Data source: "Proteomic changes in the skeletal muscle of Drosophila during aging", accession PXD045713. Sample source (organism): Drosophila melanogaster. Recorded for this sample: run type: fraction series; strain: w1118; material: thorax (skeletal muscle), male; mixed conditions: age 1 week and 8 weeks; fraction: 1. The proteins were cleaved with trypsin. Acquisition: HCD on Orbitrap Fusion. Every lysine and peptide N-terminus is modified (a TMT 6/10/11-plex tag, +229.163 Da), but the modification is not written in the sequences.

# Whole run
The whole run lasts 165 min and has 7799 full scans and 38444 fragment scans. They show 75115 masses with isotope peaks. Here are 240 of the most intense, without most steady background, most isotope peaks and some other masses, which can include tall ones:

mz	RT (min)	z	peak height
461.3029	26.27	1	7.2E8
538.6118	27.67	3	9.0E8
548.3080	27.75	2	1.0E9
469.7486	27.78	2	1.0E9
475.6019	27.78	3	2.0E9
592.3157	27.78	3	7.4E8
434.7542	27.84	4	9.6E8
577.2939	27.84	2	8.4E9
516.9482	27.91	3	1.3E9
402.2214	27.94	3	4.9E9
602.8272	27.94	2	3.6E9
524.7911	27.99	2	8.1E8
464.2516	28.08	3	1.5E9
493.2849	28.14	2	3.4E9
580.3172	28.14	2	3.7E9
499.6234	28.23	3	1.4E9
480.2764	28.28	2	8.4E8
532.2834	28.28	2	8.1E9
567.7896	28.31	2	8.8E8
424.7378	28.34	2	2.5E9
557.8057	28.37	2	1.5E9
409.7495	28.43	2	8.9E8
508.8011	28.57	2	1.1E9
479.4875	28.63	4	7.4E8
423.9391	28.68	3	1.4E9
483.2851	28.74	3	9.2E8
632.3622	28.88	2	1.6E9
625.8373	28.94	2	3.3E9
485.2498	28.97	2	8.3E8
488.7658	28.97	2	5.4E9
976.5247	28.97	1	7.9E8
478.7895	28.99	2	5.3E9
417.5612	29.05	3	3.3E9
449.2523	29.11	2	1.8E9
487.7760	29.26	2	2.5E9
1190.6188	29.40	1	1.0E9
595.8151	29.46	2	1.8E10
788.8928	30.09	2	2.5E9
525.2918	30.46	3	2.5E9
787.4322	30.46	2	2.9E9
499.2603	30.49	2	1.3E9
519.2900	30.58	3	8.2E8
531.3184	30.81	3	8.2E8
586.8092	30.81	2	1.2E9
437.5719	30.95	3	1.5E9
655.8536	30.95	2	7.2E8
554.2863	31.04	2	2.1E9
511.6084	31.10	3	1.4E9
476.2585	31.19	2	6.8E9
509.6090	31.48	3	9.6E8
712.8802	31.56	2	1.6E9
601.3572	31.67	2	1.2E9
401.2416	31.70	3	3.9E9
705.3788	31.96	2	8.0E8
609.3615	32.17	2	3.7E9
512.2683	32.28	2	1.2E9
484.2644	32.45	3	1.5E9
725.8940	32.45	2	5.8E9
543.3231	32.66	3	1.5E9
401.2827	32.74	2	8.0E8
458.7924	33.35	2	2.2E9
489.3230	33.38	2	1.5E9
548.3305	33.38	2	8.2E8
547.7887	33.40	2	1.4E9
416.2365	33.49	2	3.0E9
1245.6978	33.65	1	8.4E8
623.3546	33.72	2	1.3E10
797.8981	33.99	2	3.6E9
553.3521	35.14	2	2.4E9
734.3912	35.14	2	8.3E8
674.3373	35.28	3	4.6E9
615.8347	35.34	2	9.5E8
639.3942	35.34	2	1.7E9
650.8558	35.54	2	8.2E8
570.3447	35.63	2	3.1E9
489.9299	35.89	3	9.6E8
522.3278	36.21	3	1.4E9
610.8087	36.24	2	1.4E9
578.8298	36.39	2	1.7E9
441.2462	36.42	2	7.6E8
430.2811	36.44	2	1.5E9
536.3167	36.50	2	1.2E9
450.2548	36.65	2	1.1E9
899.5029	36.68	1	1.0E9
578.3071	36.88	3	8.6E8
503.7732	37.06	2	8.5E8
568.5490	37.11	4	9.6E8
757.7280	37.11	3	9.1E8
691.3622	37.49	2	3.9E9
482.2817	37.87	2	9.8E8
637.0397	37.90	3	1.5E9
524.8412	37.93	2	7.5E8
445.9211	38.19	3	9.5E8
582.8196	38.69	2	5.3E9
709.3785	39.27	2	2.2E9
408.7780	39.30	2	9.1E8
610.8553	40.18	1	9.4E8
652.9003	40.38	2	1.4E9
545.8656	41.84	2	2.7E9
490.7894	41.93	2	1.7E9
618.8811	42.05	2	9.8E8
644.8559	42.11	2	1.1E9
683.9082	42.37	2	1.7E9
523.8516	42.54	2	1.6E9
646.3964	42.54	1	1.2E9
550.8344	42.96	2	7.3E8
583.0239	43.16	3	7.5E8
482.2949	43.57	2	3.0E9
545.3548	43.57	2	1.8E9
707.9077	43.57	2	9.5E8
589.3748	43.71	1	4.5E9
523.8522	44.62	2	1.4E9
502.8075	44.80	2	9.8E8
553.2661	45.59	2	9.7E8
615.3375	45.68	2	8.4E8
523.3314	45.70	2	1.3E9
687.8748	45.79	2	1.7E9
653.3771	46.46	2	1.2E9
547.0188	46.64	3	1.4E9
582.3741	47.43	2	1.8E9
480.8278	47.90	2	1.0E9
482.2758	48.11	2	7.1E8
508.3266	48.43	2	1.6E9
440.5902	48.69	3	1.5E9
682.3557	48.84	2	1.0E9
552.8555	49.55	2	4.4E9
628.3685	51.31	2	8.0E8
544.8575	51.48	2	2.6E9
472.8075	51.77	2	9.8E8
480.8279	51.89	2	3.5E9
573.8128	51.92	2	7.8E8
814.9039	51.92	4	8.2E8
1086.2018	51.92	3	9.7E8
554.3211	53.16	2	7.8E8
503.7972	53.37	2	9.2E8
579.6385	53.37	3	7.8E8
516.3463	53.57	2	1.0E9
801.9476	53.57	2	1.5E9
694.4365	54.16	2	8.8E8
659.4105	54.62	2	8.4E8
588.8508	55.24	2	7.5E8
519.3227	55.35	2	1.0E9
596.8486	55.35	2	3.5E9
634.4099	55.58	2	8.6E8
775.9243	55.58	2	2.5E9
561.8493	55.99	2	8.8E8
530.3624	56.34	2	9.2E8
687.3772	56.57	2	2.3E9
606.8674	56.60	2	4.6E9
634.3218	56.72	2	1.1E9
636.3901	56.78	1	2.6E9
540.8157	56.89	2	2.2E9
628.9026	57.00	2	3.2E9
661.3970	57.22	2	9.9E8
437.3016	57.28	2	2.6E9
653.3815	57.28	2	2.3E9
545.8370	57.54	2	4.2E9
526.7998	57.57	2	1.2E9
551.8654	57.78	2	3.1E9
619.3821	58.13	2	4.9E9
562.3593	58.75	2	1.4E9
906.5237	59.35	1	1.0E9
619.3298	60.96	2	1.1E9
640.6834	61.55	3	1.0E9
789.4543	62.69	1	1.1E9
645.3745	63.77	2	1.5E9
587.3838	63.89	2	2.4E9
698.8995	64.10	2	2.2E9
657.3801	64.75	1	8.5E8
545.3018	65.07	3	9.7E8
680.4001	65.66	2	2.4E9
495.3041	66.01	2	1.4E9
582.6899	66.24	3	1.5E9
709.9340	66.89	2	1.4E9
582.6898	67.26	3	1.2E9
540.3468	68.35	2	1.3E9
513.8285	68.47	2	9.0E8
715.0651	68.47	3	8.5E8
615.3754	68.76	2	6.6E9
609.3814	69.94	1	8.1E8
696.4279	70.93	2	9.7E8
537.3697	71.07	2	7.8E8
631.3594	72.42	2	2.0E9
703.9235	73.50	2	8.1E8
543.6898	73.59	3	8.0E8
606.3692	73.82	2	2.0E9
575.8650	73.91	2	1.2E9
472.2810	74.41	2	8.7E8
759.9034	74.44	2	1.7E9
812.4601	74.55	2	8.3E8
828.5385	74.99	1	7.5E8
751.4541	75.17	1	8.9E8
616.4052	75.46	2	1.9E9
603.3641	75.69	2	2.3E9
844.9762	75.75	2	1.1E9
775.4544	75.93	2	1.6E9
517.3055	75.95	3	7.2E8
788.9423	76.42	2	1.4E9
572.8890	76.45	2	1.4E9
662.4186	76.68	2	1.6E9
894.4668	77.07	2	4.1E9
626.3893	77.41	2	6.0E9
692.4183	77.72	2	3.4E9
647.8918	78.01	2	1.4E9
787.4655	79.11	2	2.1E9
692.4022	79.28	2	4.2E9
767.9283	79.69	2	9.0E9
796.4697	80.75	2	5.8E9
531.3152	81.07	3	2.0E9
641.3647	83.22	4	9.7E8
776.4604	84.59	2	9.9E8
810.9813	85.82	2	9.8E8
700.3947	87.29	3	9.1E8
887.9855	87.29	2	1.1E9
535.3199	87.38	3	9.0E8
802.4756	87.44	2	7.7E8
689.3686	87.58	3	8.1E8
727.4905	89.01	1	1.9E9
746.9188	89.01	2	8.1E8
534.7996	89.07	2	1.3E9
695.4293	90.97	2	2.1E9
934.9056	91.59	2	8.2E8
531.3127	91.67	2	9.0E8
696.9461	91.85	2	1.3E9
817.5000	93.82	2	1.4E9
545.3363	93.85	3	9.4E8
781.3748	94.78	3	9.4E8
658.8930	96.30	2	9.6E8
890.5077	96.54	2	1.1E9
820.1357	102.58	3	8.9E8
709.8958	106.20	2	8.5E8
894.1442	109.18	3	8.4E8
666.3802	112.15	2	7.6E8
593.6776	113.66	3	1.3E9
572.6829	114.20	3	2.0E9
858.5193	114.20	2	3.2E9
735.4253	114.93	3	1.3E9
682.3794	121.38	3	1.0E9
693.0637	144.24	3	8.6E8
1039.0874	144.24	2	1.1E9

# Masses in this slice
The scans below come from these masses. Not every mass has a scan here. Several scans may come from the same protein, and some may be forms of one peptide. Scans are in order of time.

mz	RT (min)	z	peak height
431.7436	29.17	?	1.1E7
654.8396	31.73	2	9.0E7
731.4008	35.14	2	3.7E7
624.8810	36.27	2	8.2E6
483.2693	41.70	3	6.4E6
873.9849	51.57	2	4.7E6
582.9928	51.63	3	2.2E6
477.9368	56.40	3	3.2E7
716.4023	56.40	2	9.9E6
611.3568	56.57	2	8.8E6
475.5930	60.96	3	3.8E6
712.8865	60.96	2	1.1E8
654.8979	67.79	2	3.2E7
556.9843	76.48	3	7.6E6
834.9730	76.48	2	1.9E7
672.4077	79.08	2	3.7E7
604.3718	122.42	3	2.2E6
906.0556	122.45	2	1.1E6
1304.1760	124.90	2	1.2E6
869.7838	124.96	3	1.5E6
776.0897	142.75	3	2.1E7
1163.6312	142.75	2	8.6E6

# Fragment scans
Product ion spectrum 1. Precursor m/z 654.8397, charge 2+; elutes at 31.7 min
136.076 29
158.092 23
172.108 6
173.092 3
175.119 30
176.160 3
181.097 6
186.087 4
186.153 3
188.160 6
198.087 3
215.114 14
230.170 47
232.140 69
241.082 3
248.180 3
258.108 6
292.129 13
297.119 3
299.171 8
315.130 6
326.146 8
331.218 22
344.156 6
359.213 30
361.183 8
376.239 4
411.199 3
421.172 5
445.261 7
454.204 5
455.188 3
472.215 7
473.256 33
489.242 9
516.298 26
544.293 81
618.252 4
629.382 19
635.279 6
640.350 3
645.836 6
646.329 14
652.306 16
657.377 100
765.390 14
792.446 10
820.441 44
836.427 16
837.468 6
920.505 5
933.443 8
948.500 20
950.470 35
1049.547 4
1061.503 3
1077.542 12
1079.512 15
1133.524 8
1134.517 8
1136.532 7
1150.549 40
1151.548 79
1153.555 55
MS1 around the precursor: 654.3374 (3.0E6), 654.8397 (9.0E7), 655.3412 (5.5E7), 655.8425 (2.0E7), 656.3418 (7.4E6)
Match: ENALYQEGR (prob. 99%)
Peak annotations: 175.119 y1+, 232.140 y2+, 361.183 y3+, 489.242 y4+, 652.306 y5+, 765.390 y6+, 836.427 y7+, 950.470 y8+, 359.213 b1+, 473.256 b2+, 544.293 b3+, 657.377 b4+, 820.441 b5+, 948.500 b6+, 1077.542 b7+, 158.092 y1-NH3+, 215.114 y2-NH3+, 344.156 y3-NH3+, 472.215 y4-NH3+, 635.279 y5-NH3+, 933.443 y8-NH3+, 640.350 b4-NH3+, 331.218 a1+, 445.261 a2+, 516.298 a3+, 629.382 a4+, 792.446 a5+, 920.505 a6+, 1049.547 a7+, 645.836 prec-H2O++, 646.329 prec-NH3++, 186.087 int(NA), 258.108 int(QE), 292.129 int(YQ), 297.119 int(QEG-H2O), 299.171 int(NAL), 315.130 int(QEG), 421.172 int(YQE), 136.076 imm Y, 230.170 tag ion

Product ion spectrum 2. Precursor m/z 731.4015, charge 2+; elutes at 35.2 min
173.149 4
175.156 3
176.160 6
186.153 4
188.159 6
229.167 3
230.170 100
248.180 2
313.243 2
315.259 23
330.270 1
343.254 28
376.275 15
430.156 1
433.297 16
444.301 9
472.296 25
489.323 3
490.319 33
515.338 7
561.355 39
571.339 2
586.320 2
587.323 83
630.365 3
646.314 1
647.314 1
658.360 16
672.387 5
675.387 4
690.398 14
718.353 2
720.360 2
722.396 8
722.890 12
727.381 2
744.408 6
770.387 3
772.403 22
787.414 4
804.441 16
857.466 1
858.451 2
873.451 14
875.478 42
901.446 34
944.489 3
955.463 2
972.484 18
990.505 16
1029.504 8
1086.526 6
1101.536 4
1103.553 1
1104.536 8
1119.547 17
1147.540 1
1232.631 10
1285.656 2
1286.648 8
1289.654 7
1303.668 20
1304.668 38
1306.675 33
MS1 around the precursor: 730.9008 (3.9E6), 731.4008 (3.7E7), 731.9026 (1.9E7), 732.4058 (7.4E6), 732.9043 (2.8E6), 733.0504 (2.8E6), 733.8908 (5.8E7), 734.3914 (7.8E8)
Match: LEDANEAGGK (prob. 99%)
Peak annotations: 376.275 y1+, 433.297 y2+, 490.319 y3+, 561.355 y4+, 690.398 y5+, 804.441 y6+, 875.478 y7+, 990.505 y8+, 1119.547 y9+, 343.254 b1+, 472.296 b2+, 587.323 b3+, 658.360 b4+, 772.403 b5+, 901.446 b6+, 972.484 b7+, 1029.504 b8+, 1086.526 b9+, 672.387 y5-H2O+, 787.414 y6-NH3+, 857.466 y7-H2O+, 858.451 y7-NH3+, 1101.536 y9-H2O+, 955.463 b7-NH3+, 315.259 a1+, 444.301 a2+, 630.365 a4+, 744.408 a5+, 873.451 a6+, 944.489 a7+, 722.396 prec-H2O++, 722.890 prec-NH3++, 430.156 int(EDAN), 230.170 tag ion

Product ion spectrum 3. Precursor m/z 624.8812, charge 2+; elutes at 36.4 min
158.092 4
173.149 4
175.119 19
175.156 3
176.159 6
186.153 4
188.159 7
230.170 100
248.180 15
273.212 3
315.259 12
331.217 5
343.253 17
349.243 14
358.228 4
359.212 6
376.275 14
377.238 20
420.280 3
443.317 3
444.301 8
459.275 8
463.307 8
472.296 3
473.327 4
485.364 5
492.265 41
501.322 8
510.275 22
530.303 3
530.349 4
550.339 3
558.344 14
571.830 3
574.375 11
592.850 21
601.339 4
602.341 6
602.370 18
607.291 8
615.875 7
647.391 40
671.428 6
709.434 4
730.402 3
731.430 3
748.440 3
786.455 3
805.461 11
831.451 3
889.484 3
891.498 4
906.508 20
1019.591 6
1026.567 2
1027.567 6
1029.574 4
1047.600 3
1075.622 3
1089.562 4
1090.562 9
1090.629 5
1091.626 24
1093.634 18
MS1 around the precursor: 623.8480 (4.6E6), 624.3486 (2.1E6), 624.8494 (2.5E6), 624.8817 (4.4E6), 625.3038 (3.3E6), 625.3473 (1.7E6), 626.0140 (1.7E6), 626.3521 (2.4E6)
Match: LTGTPSSK (prob. 99%)
Peak annotations: 376.275 y1+, 463.307 y2+, 550.339 y3+, 647.391 y4+, 748.440 y5+, 805.461 y6+, 906.508 y7+, 343.253 b1+, 444.301 b2+, 501.322 b3+, 602.370 b4+, 786.455 b6+, 889.484 y7-NH3+, 315.259 a1+, 473.327 a3+, 574.375 a4+, 615.875 prec-H2O++, 230.170 tag ion

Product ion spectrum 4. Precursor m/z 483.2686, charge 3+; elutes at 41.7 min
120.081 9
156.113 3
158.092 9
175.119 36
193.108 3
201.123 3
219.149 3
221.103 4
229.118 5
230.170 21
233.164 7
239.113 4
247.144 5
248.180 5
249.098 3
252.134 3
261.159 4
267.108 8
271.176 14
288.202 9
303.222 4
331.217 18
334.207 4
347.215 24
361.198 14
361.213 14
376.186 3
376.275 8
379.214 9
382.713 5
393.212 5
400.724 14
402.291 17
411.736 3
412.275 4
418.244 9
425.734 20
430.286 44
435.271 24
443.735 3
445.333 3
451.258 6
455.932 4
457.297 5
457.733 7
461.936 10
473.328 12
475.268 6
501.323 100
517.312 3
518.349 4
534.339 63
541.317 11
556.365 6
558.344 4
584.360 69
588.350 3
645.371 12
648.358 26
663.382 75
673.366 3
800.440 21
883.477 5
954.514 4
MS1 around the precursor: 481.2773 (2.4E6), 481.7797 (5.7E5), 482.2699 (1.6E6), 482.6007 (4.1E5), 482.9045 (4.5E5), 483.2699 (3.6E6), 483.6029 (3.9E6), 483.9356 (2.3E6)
Match: TVAM[Oxidation]HEVFLR (prob. 99%)
Peak annotations: 175.119 y1+, 288.202 y2+, 435.271 y3+, 534.339 y4+, 663.382 y5+, 800.440 y6+, 400.724 y6++, 331.217 b1+, 430.286 b2+, 501.323 b3+, 648.358 b4+, 393.212 b5++, 457.733 b6++, 158.092 y1-NH3+, 271.176 y2-NH3+, 418.244 y3-NH3+, 517.312 y4-NH3+, 645.371 y5-H2O+, 883.477 y7-CH4SO+, 954.514 y8-CH4SO+, 412.275 b2-H2O+, 584.360 b4-CH4SO+, 303.222 a1+, 402.291 a2+, 473.328 a3+, 461.936 prec-CH4SO+++, 201.123 int(EV-CO), 219.149 int(VF-CO), 229.118 int(EV), 233.164 int(FL-CO), 239.113 int(HE-CO), 247.144 int(VF), 249.098 int(HE-H2O), 261.159 int(FL), 267.108 int(HE), 376.186 int(EVF), 120.081 imm F, 230.170 tag ion

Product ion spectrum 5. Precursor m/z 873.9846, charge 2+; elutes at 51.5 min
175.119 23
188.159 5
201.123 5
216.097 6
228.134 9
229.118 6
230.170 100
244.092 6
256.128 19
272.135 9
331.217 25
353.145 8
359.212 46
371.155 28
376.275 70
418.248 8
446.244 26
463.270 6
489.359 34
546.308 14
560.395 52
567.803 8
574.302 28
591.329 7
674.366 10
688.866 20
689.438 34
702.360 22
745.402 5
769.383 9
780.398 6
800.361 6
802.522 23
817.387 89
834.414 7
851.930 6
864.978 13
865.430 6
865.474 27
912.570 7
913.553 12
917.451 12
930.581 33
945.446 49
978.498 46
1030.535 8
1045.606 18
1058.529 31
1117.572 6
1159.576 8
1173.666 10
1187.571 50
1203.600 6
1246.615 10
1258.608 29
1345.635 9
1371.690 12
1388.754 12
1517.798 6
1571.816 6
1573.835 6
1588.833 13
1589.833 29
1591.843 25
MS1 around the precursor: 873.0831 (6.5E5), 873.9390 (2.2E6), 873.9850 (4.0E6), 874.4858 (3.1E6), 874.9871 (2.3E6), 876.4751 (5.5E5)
Match: ESQQDQLEALK (prob. 99%)
Peak annotations: 376.275 y1+, 489.359 y2+, 560.395 y3+, 689.438 y4+, 802.522 y5+, 930.581 y6+, 1045.606 y7+, 1173.666 y8+, 1388.754 y10+, 359.212 b1+, 446.244 b2+, 574.302 b3+, 702.360 b4+, 817.387 b5+, 945.446 b6+, 1058.529 b7+, 1187.571 b8+, 1258.608 b9+, 1371.690 b10+, 912.570 y6-H2O+, 913.553 y6-NH3+, 800.361 b5-NH3+, 331.217 a1+, 418.248 a2+, 546.308 a3+, 674.366 a4+, 917.451 a6+, 1030.535 a7+, 1159.576 a8+, 864.978 prec-H2O++, 865.474 prec-NH3++, 216.097 int(SQ), 244.092 int(QD), 230.170 tag ion

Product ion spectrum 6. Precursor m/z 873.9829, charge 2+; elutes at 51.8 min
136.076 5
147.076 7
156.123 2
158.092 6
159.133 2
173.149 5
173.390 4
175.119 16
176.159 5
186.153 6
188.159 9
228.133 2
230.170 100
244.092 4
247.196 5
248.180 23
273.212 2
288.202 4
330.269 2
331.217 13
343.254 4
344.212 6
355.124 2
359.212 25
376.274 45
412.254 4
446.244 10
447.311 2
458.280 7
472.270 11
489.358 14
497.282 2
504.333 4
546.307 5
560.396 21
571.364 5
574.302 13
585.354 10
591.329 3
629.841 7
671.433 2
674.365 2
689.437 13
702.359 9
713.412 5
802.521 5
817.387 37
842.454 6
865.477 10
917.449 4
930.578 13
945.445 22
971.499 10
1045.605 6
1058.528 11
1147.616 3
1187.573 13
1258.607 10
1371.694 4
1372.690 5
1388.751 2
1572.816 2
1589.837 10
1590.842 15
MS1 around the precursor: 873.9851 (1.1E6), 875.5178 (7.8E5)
The same precursor as scan 5 and at about the same time. Recurring here: that scan's y1+, y2+, y3+, y4+, y5+, y6+, y7+ and y10+.
Match: ESQQDQLEALK (prob. 99%)
Peak annotations: 376.274 y1+, 489.358 y2+, 560.396 y3+, 689.437 y4+, 802.521 y5+, 930.578 y6+, 1045.605 y7+, 1388.751 y10+, 359.212 b1+, 446.244 b2+, 574.302 b3+, 702.359 b4+, 817.387 b5+, 945.445 b6+, 1058.528 b7+, 1187.573 b8+, 1258.607 b9+, 1371.694 b10+, 671.433 y4-H2O+, 331.217 a1+, 546.307 a3+, 674.365 a4+, 917.449 a6+, 865.477 prec-NH3++, 244.092 int(QD), 230.170 tag ion, 1372.690 b10+ iso1

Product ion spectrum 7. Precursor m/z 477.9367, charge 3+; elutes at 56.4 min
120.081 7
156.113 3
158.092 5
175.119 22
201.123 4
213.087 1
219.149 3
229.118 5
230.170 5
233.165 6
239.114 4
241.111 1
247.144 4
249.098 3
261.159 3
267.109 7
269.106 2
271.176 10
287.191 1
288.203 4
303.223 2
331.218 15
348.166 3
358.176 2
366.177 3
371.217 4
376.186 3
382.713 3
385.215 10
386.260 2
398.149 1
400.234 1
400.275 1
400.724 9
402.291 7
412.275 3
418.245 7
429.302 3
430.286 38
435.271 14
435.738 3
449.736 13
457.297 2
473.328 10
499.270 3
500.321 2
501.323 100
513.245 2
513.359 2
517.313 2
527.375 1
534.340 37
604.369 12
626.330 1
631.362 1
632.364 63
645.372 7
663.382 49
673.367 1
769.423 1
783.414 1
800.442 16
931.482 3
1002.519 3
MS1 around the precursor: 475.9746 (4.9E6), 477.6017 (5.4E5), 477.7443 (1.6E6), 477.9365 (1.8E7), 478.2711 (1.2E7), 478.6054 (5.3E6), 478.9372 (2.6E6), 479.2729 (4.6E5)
Against scan 4, the neutral mass is about 16.00 Da lighter. Recurring here: that scan's b3+, y1+, y2+, y3+, y4+, y5+, y6+ and y6++. Shifted by that mass, divided by the ion's charge: scan 4's b4+ to 632.364, b5++ to 385.215, b6++ to 449.736.
Match: TVAMHEVFLR (prob. 99%)
Peak annotations: 175.119 y1+, 288.203 y2+, 435.271 y3+, 534.340 y4+, 663.382 y5+, 800.442 y6+, 400.724 y6++, 931.482 y7+, 1002.519 y8+, 331.218 b1+, 430.286 b2+, 501.323 b3+, 632.364 b4+, 769.423 b5+, 385.215 b5++, 449.736 b6++, 499.270 b7++, 158.092 y1-NH3+, 271.176 y2-NH3+, 418.245 y3-NH3+, 517.313 y4-NH3+, 645.372 y5-H2O+, 783.414 y6-NH3+, 412.275 b2-H2O+, 303.223 a1+, 402.291 a2+, 473.328 a3+, 604.369 a4+, 201.123 int(EV-CO), 219.149 int(VF-CO), 229.118 int(EV), 233.165 int(FL-CO), 239.114 int(HE-CO), 241.111 int(MH-CO), 247.144 int(VF), 249.098 int(HE-H2O), 261.159 int(FL), 267.109 int(HE), 269.106 int(MH), 348.166 int(HEV-H2O), 358.176 int(EVF-H2O), 366.177 int(HEV), 376.186 int(EVF), 398.149 int(MHE), 513.245 int(HEVF), 120.081 imm F, 230.170 tag ion

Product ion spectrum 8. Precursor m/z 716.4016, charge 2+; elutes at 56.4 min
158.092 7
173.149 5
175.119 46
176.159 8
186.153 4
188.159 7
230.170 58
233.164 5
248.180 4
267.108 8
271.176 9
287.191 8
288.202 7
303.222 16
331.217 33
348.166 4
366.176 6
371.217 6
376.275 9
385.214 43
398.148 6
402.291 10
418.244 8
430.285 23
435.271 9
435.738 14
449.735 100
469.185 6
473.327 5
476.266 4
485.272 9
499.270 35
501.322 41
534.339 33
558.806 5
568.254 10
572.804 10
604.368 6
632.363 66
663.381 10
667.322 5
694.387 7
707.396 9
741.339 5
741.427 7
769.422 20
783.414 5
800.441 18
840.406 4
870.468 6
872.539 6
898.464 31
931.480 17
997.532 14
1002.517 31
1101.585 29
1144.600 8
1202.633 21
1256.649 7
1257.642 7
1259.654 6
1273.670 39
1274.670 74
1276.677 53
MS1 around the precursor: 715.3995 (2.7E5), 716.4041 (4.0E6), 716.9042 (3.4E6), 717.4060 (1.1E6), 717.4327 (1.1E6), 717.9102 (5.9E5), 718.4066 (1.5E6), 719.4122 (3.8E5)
The same neutral mass as scan 7, in a different charge state and at about the same time. The peaks in common include that scan's y1+, y2+, y3+, y4+, y5+, y6+, y7+ and y8+.
Match: TVAMHEVFLR (prob. 99%)
Peak annotations: 175.119 y1+, 288.202 y2+, 435.271 y3+, 534.339 y4+, 663.381 y5+, 800.441 y6+, 931.480 y7+, 1002.517 y8+, 1101.585 y9+, 331.217 b1+, 430.285 b2+, 501.322 b3+, 632.363 b4+, 769.422 b5+, 385.214 b5++, 898.464 b6+, 449.735 b6++, 997.532 b7+, 499.270 b7++, 1144.600 b8+, 572.804 b8++, 158.092 y1-NH3+, 271.176 y2-NH3+, 418.244 y3-NH3+, 783.414 y6-NH3+, 303.222 a1+, 402.291 a2+, 473.327 a3+, 604.368 a4+, 741.427 a5+, 870.468 a6+, 707.396 prec-H2O++, 267.108 int(HE), 348.166 int(HEV-H2O), 366.176 int(HEV), 398.148 int(MHE), 469.185 int(AMHE), 230.170 tag ion

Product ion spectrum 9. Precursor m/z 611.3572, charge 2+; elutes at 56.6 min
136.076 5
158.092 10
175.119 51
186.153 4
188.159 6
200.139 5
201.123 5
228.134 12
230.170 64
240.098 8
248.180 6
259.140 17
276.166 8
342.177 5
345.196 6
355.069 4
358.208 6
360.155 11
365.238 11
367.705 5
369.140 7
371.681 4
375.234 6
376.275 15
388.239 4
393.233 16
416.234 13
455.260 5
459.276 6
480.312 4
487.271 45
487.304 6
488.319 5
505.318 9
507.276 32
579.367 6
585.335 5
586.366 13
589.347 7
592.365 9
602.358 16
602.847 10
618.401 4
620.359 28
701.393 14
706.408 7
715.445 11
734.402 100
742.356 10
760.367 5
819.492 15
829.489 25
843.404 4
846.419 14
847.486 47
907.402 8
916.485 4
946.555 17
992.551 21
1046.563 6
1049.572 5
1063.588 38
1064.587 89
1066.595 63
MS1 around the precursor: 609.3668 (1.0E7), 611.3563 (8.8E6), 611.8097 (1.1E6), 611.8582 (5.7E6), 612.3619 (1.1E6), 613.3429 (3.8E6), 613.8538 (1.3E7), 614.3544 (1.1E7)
Match: YNLNIVTR (prob. 90%)
Peak annotations: 175.119 y1+, 276.166 y2+, 375.234 y3+, 488.319 y4+, 602.358 y5+, 715.445 y6+, 829.489 y7+, 393.233 b1+, 507.276 b2+, 620.359 b3+, 734.402 b4+, 847.486 b5+, 946.555 b6+, 158.092 y1-NH3+, 259.140 y2-NH3+, 358.208 y3-NH3+, 585.335 y5-NH3+, 365.238 a1+, 592.365 a3+, 706.408 a4+, 819.492 a5+, 602.847 prec-NH3++, 200.139 int(NL-CO), 201.123 int(VT), 228.134 int(NL), 342.177 int(NLN), 455.260 int(NLNI), 136.076 imm Y, 230.170 tag ion

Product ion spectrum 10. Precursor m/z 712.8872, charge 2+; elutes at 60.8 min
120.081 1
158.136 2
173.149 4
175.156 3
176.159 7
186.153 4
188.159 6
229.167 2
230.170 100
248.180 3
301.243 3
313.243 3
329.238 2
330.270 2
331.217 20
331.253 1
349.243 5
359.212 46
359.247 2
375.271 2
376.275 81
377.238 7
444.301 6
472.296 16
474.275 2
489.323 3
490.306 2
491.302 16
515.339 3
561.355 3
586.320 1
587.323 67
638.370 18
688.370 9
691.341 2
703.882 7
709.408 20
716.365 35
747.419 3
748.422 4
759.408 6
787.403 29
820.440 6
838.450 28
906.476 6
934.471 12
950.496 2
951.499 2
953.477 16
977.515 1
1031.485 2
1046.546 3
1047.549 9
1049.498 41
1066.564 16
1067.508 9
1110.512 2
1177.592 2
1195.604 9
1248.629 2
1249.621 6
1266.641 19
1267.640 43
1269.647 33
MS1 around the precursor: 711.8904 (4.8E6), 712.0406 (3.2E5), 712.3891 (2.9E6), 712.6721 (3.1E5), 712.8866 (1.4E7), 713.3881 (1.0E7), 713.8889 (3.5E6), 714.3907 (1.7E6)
Match: ELDEAFDK (prob. 99%)
Peak annotations: 376.275 y1+, 491.302 y2+, 638.370 y3+, 709.408 y4+, 838.450 y5+, 953.477 y6+, 1066.564 y7+, 359.212 b1+, 472.296 b2+, 587.323 b3+, 716.365 b4+, 787.403 b5+, 934.471 b6+, 1049.498 b7+, 359.247 y1-NH3+, 474.275 y2-NH3+, 820.440 y5-H2O+, 1031.485 b7-H2O+, 331.217 a1+, 444.301 a2+, 688.370 a4+, 759.408 a5+, 906.476 a6+, 703.882 prec-H2O++, 120.081 imm F, 230.170 tag ion

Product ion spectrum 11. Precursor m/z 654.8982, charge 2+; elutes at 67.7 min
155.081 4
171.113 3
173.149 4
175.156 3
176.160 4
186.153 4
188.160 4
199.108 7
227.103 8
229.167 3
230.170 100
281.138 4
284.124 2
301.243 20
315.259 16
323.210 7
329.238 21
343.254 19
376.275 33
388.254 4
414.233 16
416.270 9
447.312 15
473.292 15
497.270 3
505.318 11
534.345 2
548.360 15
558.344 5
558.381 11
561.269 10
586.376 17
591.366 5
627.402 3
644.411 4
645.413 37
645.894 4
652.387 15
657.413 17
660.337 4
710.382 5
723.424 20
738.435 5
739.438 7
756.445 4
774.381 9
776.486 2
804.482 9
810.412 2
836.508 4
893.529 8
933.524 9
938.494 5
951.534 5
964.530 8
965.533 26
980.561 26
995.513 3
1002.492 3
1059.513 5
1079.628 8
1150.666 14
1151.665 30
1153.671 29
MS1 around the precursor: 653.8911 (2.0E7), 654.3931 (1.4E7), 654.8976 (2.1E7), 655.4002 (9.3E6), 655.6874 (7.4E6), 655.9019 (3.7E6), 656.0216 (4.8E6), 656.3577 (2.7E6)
Match: VSGIAFEK (prob. 99%)
Peak annotations: 376.275 y1+, 505.318 y2+, 652.387 y3+, 723.424 y4+, 836.508 y5+, 893.529 y6+, 980.561 y7+, 329.238 b1+, 416.270 b2+, 473.292 b3+, 586.376 b4+, 657.413 b5+, 804.482 b6+, 933.524 b7+, 301.243 a1+, 558.381 a4+, 776.486 a6+, 645.894 prec-H2O++, 230.170 tag ion

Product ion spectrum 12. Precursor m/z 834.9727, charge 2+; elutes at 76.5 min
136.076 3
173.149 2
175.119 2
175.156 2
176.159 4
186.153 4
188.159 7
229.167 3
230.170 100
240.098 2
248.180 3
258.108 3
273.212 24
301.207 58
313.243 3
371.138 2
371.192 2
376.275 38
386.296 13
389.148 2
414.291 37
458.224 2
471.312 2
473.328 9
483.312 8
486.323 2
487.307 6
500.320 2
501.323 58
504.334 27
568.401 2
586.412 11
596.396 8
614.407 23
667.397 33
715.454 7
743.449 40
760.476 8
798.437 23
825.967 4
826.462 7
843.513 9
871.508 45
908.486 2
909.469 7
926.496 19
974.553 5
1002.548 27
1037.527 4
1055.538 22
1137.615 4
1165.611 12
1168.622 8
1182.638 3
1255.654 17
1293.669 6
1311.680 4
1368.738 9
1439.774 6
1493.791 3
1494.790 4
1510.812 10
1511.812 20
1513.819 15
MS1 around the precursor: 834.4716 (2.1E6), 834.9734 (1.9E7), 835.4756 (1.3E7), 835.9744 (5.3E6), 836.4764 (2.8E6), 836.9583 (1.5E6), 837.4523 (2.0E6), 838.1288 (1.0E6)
Match: ALSIEQMYQK (prob. 99%)
Peak annotations: 376.275 y1+, 504.334 y2+, 667.397 y3+, 798.437 y4+, 926.496 y5+, 1055.538 y6+, 1168.622 y7+, 1255.654 y8+, 1368.738 y9+, 301.207 b1+, 414.291 b2+, 501.323 b3+, 614.407 b4+, 743.449 b5+, 871.508 b6+, 1002.548 b7+, 1165.611 b8+, 1293.669 b9+, 486.323 y2-H2O+, 487.307 y2-NH3+, 909.469 y5-NH3+, 1037.527 y6-H2O+, 483.312 b3-H2O+, 596.396 b4-H2O+, 273.212 a1+, 386.296 a2+, 473.328 a3+, 586.412 a4+, 715.454 a5+, 843.513 a6+, 974.553 a7+, 1137.615 a8+, 825.967 prec-H2O++, 826.462 prec-NH3++, 240.098 int(EQ-H2O), 258.108 int(EQ), 371.138 int(EQM-H2O), 371.192 int(IEQ), 389.148 int(EQM), 458.224 int(SIEQ), 136.076 imm Y, 230.170 tag ion

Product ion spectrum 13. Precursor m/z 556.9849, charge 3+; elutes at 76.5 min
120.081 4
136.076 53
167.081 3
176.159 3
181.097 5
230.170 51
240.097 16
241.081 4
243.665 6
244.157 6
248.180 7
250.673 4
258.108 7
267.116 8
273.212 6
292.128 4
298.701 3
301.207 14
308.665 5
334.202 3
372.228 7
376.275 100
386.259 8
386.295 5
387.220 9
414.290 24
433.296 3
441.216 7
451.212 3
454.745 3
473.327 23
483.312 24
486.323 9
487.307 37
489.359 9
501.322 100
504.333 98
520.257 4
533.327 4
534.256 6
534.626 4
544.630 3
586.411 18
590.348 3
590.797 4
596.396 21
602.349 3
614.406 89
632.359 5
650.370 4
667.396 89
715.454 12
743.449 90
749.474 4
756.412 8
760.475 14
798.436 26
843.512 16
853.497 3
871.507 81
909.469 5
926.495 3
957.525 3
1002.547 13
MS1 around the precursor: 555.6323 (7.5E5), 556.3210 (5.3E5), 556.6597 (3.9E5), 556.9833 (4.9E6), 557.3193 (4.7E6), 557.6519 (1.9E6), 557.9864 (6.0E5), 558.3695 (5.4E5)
Same neutral mass as scan 12, in a different charge state and at about the same time. The peaks in common include that scan's b5+, b6+, b7+, y1+, y2+, y3+, y4+ and y5+.
Match: ALSIEQMYQK (prob. 99%)
Peak annotations: 376.275 y1+, 504.333 y2+, 667.396 y3+, 334.202 y3++, 798.436 y4+, 926.495 y5+, 301.207 b1+, 414.290 b2+, 501.322 b3+, 614.406 b4+, 743.449 b5+, 871.507 b6+, 1002.547 b7+, 486.323 y2-H2O+, 487.307 y2-NH3+, 244.157 y2-NH3++, 650.370 y3-NH3+, 909.469 y5-NH3+, 483.312 b3-H2O+, 596.396 b4-H2O+, 853.497 b6-H2O+, 273.212 a1+, 386.295 a2+, 473.327 a3+, 586.411 a4+, 715.454 a5+, 843.512 a6+, 240.097 int(EQ-H2O), 258.108 int(EQ), 292.128 int(YQ), 136.076 imm Y, 230.170 tag ion

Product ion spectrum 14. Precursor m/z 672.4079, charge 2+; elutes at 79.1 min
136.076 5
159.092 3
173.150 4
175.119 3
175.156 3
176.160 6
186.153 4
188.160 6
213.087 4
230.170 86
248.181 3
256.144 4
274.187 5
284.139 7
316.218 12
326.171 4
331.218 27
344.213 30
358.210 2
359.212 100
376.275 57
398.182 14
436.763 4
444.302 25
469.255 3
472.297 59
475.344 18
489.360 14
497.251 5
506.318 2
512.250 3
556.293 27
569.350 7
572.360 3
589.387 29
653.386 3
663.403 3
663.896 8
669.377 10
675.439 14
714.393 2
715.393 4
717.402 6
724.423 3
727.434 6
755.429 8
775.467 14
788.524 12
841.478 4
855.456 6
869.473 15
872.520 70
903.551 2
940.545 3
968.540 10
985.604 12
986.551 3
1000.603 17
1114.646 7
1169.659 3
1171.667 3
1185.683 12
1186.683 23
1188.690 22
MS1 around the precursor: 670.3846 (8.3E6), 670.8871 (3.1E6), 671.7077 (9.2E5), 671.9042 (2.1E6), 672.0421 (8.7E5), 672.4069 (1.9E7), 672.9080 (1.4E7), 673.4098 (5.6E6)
Match: ELPWNVK (prob. 85%); else something else (prob. 15%)
Peak annotations: 376.275 y1+, 475.344 y2+, 589.387 y3+, 775.467 y4+, 872.520 y5+, 436.763 y5++, 985.604 y6+, 359.212 b1+, 472.297 b2+, 569.350 b3+, 755.429 b4+, 869.473 b5+, 968.540 b6+, 572.360 y3-NH3+, 331.218 a1+, 444.302 a2+, 727.434 a4+, 841.478 a5+, 940.545 a6+, 663.403 prec-H2O++, 663.896 prec-NH3++, 256.144 int(PW-CO), 284.139 int(PW), 398.182 int(PWN), 497.251 int(PWNV), 159.092 imm W, 230.170 tag ion

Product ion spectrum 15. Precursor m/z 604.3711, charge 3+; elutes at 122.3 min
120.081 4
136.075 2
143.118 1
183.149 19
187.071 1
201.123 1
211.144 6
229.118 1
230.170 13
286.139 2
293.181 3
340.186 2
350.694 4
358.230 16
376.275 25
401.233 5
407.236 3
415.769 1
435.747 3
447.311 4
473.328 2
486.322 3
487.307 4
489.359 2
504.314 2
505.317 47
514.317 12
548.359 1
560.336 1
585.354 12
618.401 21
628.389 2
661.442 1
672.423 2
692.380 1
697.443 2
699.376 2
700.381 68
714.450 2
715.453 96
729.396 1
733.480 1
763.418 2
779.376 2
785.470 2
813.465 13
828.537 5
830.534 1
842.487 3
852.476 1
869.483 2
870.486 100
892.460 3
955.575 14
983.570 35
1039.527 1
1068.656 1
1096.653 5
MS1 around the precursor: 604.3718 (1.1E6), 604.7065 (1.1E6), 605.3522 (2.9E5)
Match: GNLADLGLLPIEK (prob. 99%)
Peak annotations: 376.275 y1+, 505.317 y2+, 618.401 y3+, 715.453 y4+, 358.230 y4++, 828.537 y5+, 401.233 b2+, 514.317 b3+, 585.354 b4+, 700.381 b5+, 813.465 b6+, 870.486 b7+, 983.570 b8+, 1096.653 b9+, 487.307 y2-H2O+, 697.443 y4-H2O+, 852.476 b7-H2O+, 486.322 a3+, 785.470 a6+, 842.487 a7+, 955.575 a8+, 1068.656 a9+, 183.149 int(LP-CO), 187.071 int(AD), 201.123 int(DL-CO), 211.144 int(LP), 229.118 int(DL), 286.139 int(DLG), 340.186 int(PIE), 230.170 tag ion

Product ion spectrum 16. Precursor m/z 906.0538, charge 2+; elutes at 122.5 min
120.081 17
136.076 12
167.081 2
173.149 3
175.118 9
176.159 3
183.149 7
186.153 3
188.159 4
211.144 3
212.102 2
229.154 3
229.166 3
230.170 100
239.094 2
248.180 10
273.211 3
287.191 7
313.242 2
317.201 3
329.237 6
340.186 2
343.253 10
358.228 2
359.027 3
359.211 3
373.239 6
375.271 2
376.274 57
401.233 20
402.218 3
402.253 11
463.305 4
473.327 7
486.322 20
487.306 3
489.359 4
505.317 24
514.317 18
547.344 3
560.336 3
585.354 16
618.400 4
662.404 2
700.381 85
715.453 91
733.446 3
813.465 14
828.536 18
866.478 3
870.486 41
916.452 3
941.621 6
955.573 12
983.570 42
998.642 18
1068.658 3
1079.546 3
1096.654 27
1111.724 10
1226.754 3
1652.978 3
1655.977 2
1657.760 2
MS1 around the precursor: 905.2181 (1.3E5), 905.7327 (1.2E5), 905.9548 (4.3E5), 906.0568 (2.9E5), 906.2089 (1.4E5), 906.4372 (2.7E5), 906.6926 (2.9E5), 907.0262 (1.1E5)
Same neutral mass as scan 15, in a different charge state and at about the same time. Shared peaks include scan 15's b7+, b8+, b9+, y1+, y2+, y3+, y4+ and y5+.
Match: GNLADLGLLPIEK (prob. 99%)
Peak annotations: 376.274 y1+, 505.317 y2+, 618.400 y3+, 715.453 y4+, 828.536 y5+, 941.621 y6+, 998.642 y7+, 1111.724 y8+, 1226.754 y9+, 287.191 b1+, 401.233 b2+, 514.317 b3+, 585.354 b4+, 700.381 b5+, 813.465 b6+, 870.486 b7+, 983.570 b8+, 1096.654 b9+, 487.306 y2-H2O+, 373.239 a2+, 486.322 a3+, 955.573 a8+, 1068.658 a9+, 183.149 int(LP-CO), 211.144 int(LP), 340.186 int(PIE), 230.170 tag ion

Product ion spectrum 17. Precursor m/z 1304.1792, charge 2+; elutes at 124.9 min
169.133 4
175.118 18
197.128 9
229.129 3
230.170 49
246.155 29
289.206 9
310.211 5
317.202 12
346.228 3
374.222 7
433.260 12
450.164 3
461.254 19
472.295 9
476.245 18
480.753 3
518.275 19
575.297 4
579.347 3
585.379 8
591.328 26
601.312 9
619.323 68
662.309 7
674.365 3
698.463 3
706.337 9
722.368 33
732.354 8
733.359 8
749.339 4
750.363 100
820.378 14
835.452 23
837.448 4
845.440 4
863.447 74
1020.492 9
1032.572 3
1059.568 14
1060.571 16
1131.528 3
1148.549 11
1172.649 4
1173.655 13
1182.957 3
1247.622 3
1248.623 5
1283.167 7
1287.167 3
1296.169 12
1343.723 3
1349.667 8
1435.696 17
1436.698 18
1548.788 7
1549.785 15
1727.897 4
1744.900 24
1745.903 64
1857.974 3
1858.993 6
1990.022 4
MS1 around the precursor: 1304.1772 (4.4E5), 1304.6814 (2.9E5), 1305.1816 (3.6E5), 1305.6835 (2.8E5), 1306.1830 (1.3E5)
Match: SGSGTMLPVISTVQSLASGETEAR (prob. 99%)
Peak annotations: 175.118 y1+, 246.155 y2+, 476.245 y4+, 662.309 y6+, 749.339 y7+, 820.378 y8+, 1020.492 y10+, 1148.549 y11+, 1247.622 y12+, 1435.696 y14+, 1548.788 y15+, 1744.900 y17+, 1857.974 y18+, 317.202 b1+, 374.222 b2+, 461.254 b3+, 518.275 b4+, 619.323 b5+, 750.363 b6+, 863.447 b7+, 1059.568 b9+, 1172.649 b10+, 1858.993 b17+, 229.129 y2-NH3+, 1131.528 y11-NH3+, 601.312 b5-H2O+, 732.354 b6-H2O+, 845.440 b7-H2O+, 289.206 a1+, 346.228 a2+, 433.260 a3+, 591.328 a5+, 722.368 a6+, 835.452 a7+, 169.133 int(PV-CO), 197.128 int(PV), 310.211 int(LPV), 230.170 tag ion, 1060.571 b9+ iso1, 1248.623 y12+ iso1, 1436.698 y14+ iso1

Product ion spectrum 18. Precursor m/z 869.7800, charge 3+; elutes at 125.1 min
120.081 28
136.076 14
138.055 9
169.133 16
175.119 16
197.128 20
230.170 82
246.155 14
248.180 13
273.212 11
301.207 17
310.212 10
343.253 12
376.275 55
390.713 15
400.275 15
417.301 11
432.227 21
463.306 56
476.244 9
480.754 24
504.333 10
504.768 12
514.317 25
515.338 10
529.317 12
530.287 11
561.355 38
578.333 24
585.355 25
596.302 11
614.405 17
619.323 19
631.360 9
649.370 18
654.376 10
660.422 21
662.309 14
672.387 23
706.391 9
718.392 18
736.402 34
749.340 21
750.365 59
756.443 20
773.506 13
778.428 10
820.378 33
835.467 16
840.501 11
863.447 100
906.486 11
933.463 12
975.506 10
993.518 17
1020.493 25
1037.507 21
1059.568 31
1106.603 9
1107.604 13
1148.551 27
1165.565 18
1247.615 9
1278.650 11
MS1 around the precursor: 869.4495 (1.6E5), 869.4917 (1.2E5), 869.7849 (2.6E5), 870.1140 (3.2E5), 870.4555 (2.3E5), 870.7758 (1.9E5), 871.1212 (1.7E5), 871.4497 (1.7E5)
Same neutral mass as scan 17, at another charge and at about the same time. Recurring here: that scan's y2+, y4+, y6+, y7+, y8+, y10+, y11+ and y12+.
Match: SGSGTMLPVISTVQSLASGETEAR (prob. 90%)
Peak annotations: 175.119 y1+, 246.155 y2+, 476.244 y4+, 662.309 y6+, 749.340 y7+, 820.378 y8+, 933.463 y9+, 1020.493 y10+, 1148.551 y11+, 1247.615 y12+, 619.323 b5+, 750.365 b6+, 863.447 b7+, 1059.568 b9+, 310.212 int(LPV), 230.170 tag ion

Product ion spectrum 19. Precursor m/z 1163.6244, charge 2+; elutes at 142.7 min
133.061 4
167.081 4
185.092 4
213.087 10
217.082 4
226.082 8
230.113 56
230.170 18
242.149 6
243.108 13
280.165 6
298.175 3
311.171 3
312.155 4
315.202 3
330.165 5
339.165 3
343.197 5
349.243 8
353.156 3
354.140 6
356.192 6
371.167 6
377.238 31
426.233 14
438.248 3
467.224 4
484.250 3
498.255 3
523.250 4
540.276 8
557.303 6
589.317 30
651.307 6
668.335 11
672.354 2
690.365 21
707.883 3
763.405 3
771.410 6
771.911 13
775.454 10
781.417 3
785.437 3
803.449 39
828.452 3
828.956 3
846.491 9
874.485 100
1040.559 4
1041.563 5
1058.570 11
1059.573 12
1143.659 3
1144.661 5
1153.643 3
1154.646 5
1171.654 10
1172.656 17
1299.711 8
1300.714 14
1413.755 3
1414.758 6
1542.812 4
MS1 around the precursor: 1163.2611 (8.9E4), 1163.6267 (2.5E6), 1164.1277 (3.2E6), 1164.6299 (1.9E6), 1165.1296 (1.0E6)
Match: FPDTLAPSLQNQLSELLPN (prob. 99%)
Peak annotations: 133.061 y1+, 230.113 y2+, 343.197 y3+, 672.354 y6+, 785.437 y7+, 377.238 b1+, 589.317 b3+, 690.365 b4+, 803.449 b5+, 874.485 b6+, 1058.570 b8+, 1171.654 b9+, 1299.711 b10+, 1413.755 b11+, 213.087 y2-NH3+, 1040.559 b8-H2O+, 1153.643 b9-H2O+, 349.243 a1+, 775.454 a5+, 846.491 a6+, 1143.659 a9+, 167.081 int(PS-H2O), 185.092 int(PS), 217.082 int(DT), 242.149 int(LQ), 243.108 int(QN), 280.165 int(PSL-H2O), 298.175 int(PSL), 312.155 int(DTL-H2O), 330.165 int(DTL), 356.192 int(LQN), 371.167 int(QNQ), 426.233 int(PSLQ), 484.250 int(LQNQ), 498.255 int(PDTLA), 540.276 int(PSLQN), 668.335 int(PSLQNQ), 230.170 tag ion, 1041.563 b8-H2O+ iso1, 1059.573 b8+ iso1

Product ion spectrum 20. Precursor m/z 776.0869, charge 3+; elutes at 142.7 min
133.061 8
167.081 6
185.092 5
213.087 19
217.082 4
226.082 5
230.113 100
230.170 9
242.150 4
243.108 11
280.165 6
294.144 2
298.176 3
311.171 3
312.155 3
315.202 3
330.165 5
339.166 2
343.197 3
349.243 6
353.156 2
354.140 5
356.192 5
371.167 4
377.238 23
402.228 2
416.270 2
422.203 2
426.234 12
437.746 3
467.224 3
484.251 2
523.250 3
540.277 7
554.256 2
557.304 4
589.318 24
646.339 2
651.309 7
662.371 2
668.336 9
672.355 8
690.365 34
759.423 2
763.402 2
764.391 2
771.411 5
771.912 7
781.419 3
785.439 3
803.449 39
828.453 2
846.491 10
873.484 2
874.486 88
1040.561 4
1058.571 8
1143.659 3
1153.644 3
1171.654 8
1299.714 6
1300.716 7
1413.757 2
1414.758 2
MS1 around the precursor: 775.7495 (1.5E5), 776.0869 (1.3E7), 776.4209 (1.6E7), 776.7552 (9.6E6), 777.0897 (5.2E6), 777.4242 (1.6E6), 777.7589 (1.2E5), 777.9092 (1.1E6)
The same neutral mass as scan 19, in a different charge state and at about the same time. The peaks in common include that scan's b9+, b10+, b11+, y1+, y2+, y3+, y6+ and y7+.
Match: FPDTLAPSLQNQLSELLPN (prob. 99%)
Peak annotations: 133.061 y1+, 230.113 y2+, 343.197 y3+, 672.355 y6+, 785.439 y7+, 377.238 b1+, 589.318 b3+, 690.365 b4+, 803.449 b5+, 874.486 b6+, 1058.571 b8+, 1171.654 b9+, 1299.714 b10+, 1413.757 b11+, 213.087 y2-NH3+, 1040.561 b8-H2O+, 1153.644 b9-H2O+, 349.243 a1+, 662.371 a4+, 846.491 a6+, 1143.659 a9+, 167.081 int(PS-H2O), 185.092 int(PS), 217.082 int(DT), 242.150 int(LQ), 243.108 int(QN), 280.165 int(PSL-H2O), 298.176 int(PSL), 312.155 int(DTL-H2O), 330.165 int(DTL), 356.192 int(LQN), 371.167 int(QNQ), 426.234 int(PSLQ), 484.251 int(LQNQ), 540.277 int(PSLQN), 668.336 int(PSLQNQ), 230.170 tag ion, 1300.716 b10+ iso1, 1414.758 b11+ iso1

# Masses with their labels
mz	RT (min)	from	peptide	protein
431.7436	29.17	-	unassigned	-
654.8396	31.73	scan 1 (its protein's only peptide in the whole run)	ENALYQEGR	glucose-6-phosphate 1-epimerase (X2JAD3) (rests on one peptide)
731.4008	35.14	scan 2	LEDANEAGGK	Top2
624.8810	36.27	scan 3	LTGTPSSK	zip
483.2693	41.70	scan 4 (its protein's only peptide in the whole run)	TVAM[Oxidation]HEVFLR	Snx6 (rests on one peptide)
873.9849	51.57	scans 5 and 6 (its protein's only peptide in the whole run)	ESQQDQLEALK	lectin-24Db (rests on one peptide)
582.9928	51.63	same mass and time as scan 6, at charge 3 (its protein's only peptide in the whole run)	ESQQDQLEALK	lectin-24Db (rests on one peptide)
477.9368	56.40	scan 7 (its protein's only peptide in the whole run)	TVAMHEVFLR	Snx6 (rests on one peptide)
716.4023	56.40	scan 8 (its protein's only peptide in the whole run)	TVAMHEVFLR	Snx6 (rests on one peptide)
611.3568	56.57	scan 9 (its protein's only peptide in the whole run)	YNLNIVTR	Lipt1 (rests on one peptide)
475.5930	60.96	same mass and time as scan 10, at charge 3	ELDEAFDK	zip
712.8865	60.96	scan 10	ELDEAFDK	zip
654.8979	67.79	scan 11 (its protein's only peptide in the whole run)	VSGIAFEK	frj (rests on one peptide)
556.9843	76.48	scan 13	ALSIEQMYQK	Top2
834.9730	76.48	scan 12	ALSIEQMYQK	Top2
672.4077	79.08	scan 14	ELPWNVK	Ugt317A1
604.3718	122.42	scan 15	GNLADLGLLPIEK	Ugt317A1
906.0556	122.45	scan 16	GNLADLGLLPIEK	Ugt317A1
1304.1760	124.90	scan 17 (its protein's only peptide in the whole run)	SGSGTMLPVISTVQSLASGETEAR	woc (rests on one peptide)
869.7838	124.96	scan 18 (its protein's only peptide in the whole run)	SGSGTMLPVISTVQSLASGETEAR	woc (rests on one peptide)
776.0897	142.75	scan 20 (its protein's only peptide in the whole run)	FPDTLAPSLQNQLSELLPN	DnaJ-1 (rests on one peptide)
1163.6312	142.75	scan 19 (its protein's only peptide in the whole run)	FPDTLAPSLQNQLSELLPN	DnaJ-1 (rests on one peptide)

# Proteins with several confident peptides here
- Scans 2, 12 and 13: 2 peptides of DNA topoisomerase 2 (Top2, P15348). These scans cover residues 7-16 and 421-430 of its 1447 residues.
- Scans 3 and 10: 2 peptides of Myosin heavy chain, non-muscle (zip, Q99323). These scans cover residues 1575-1582 and 2025-2032 of its 2057 residues.
- Scans 14, 15 and 16: 2 peptides of RE07815p (Ugt317A1, Q9W228). These scans cover residues 93-105 and 283-289 of its 529 residues.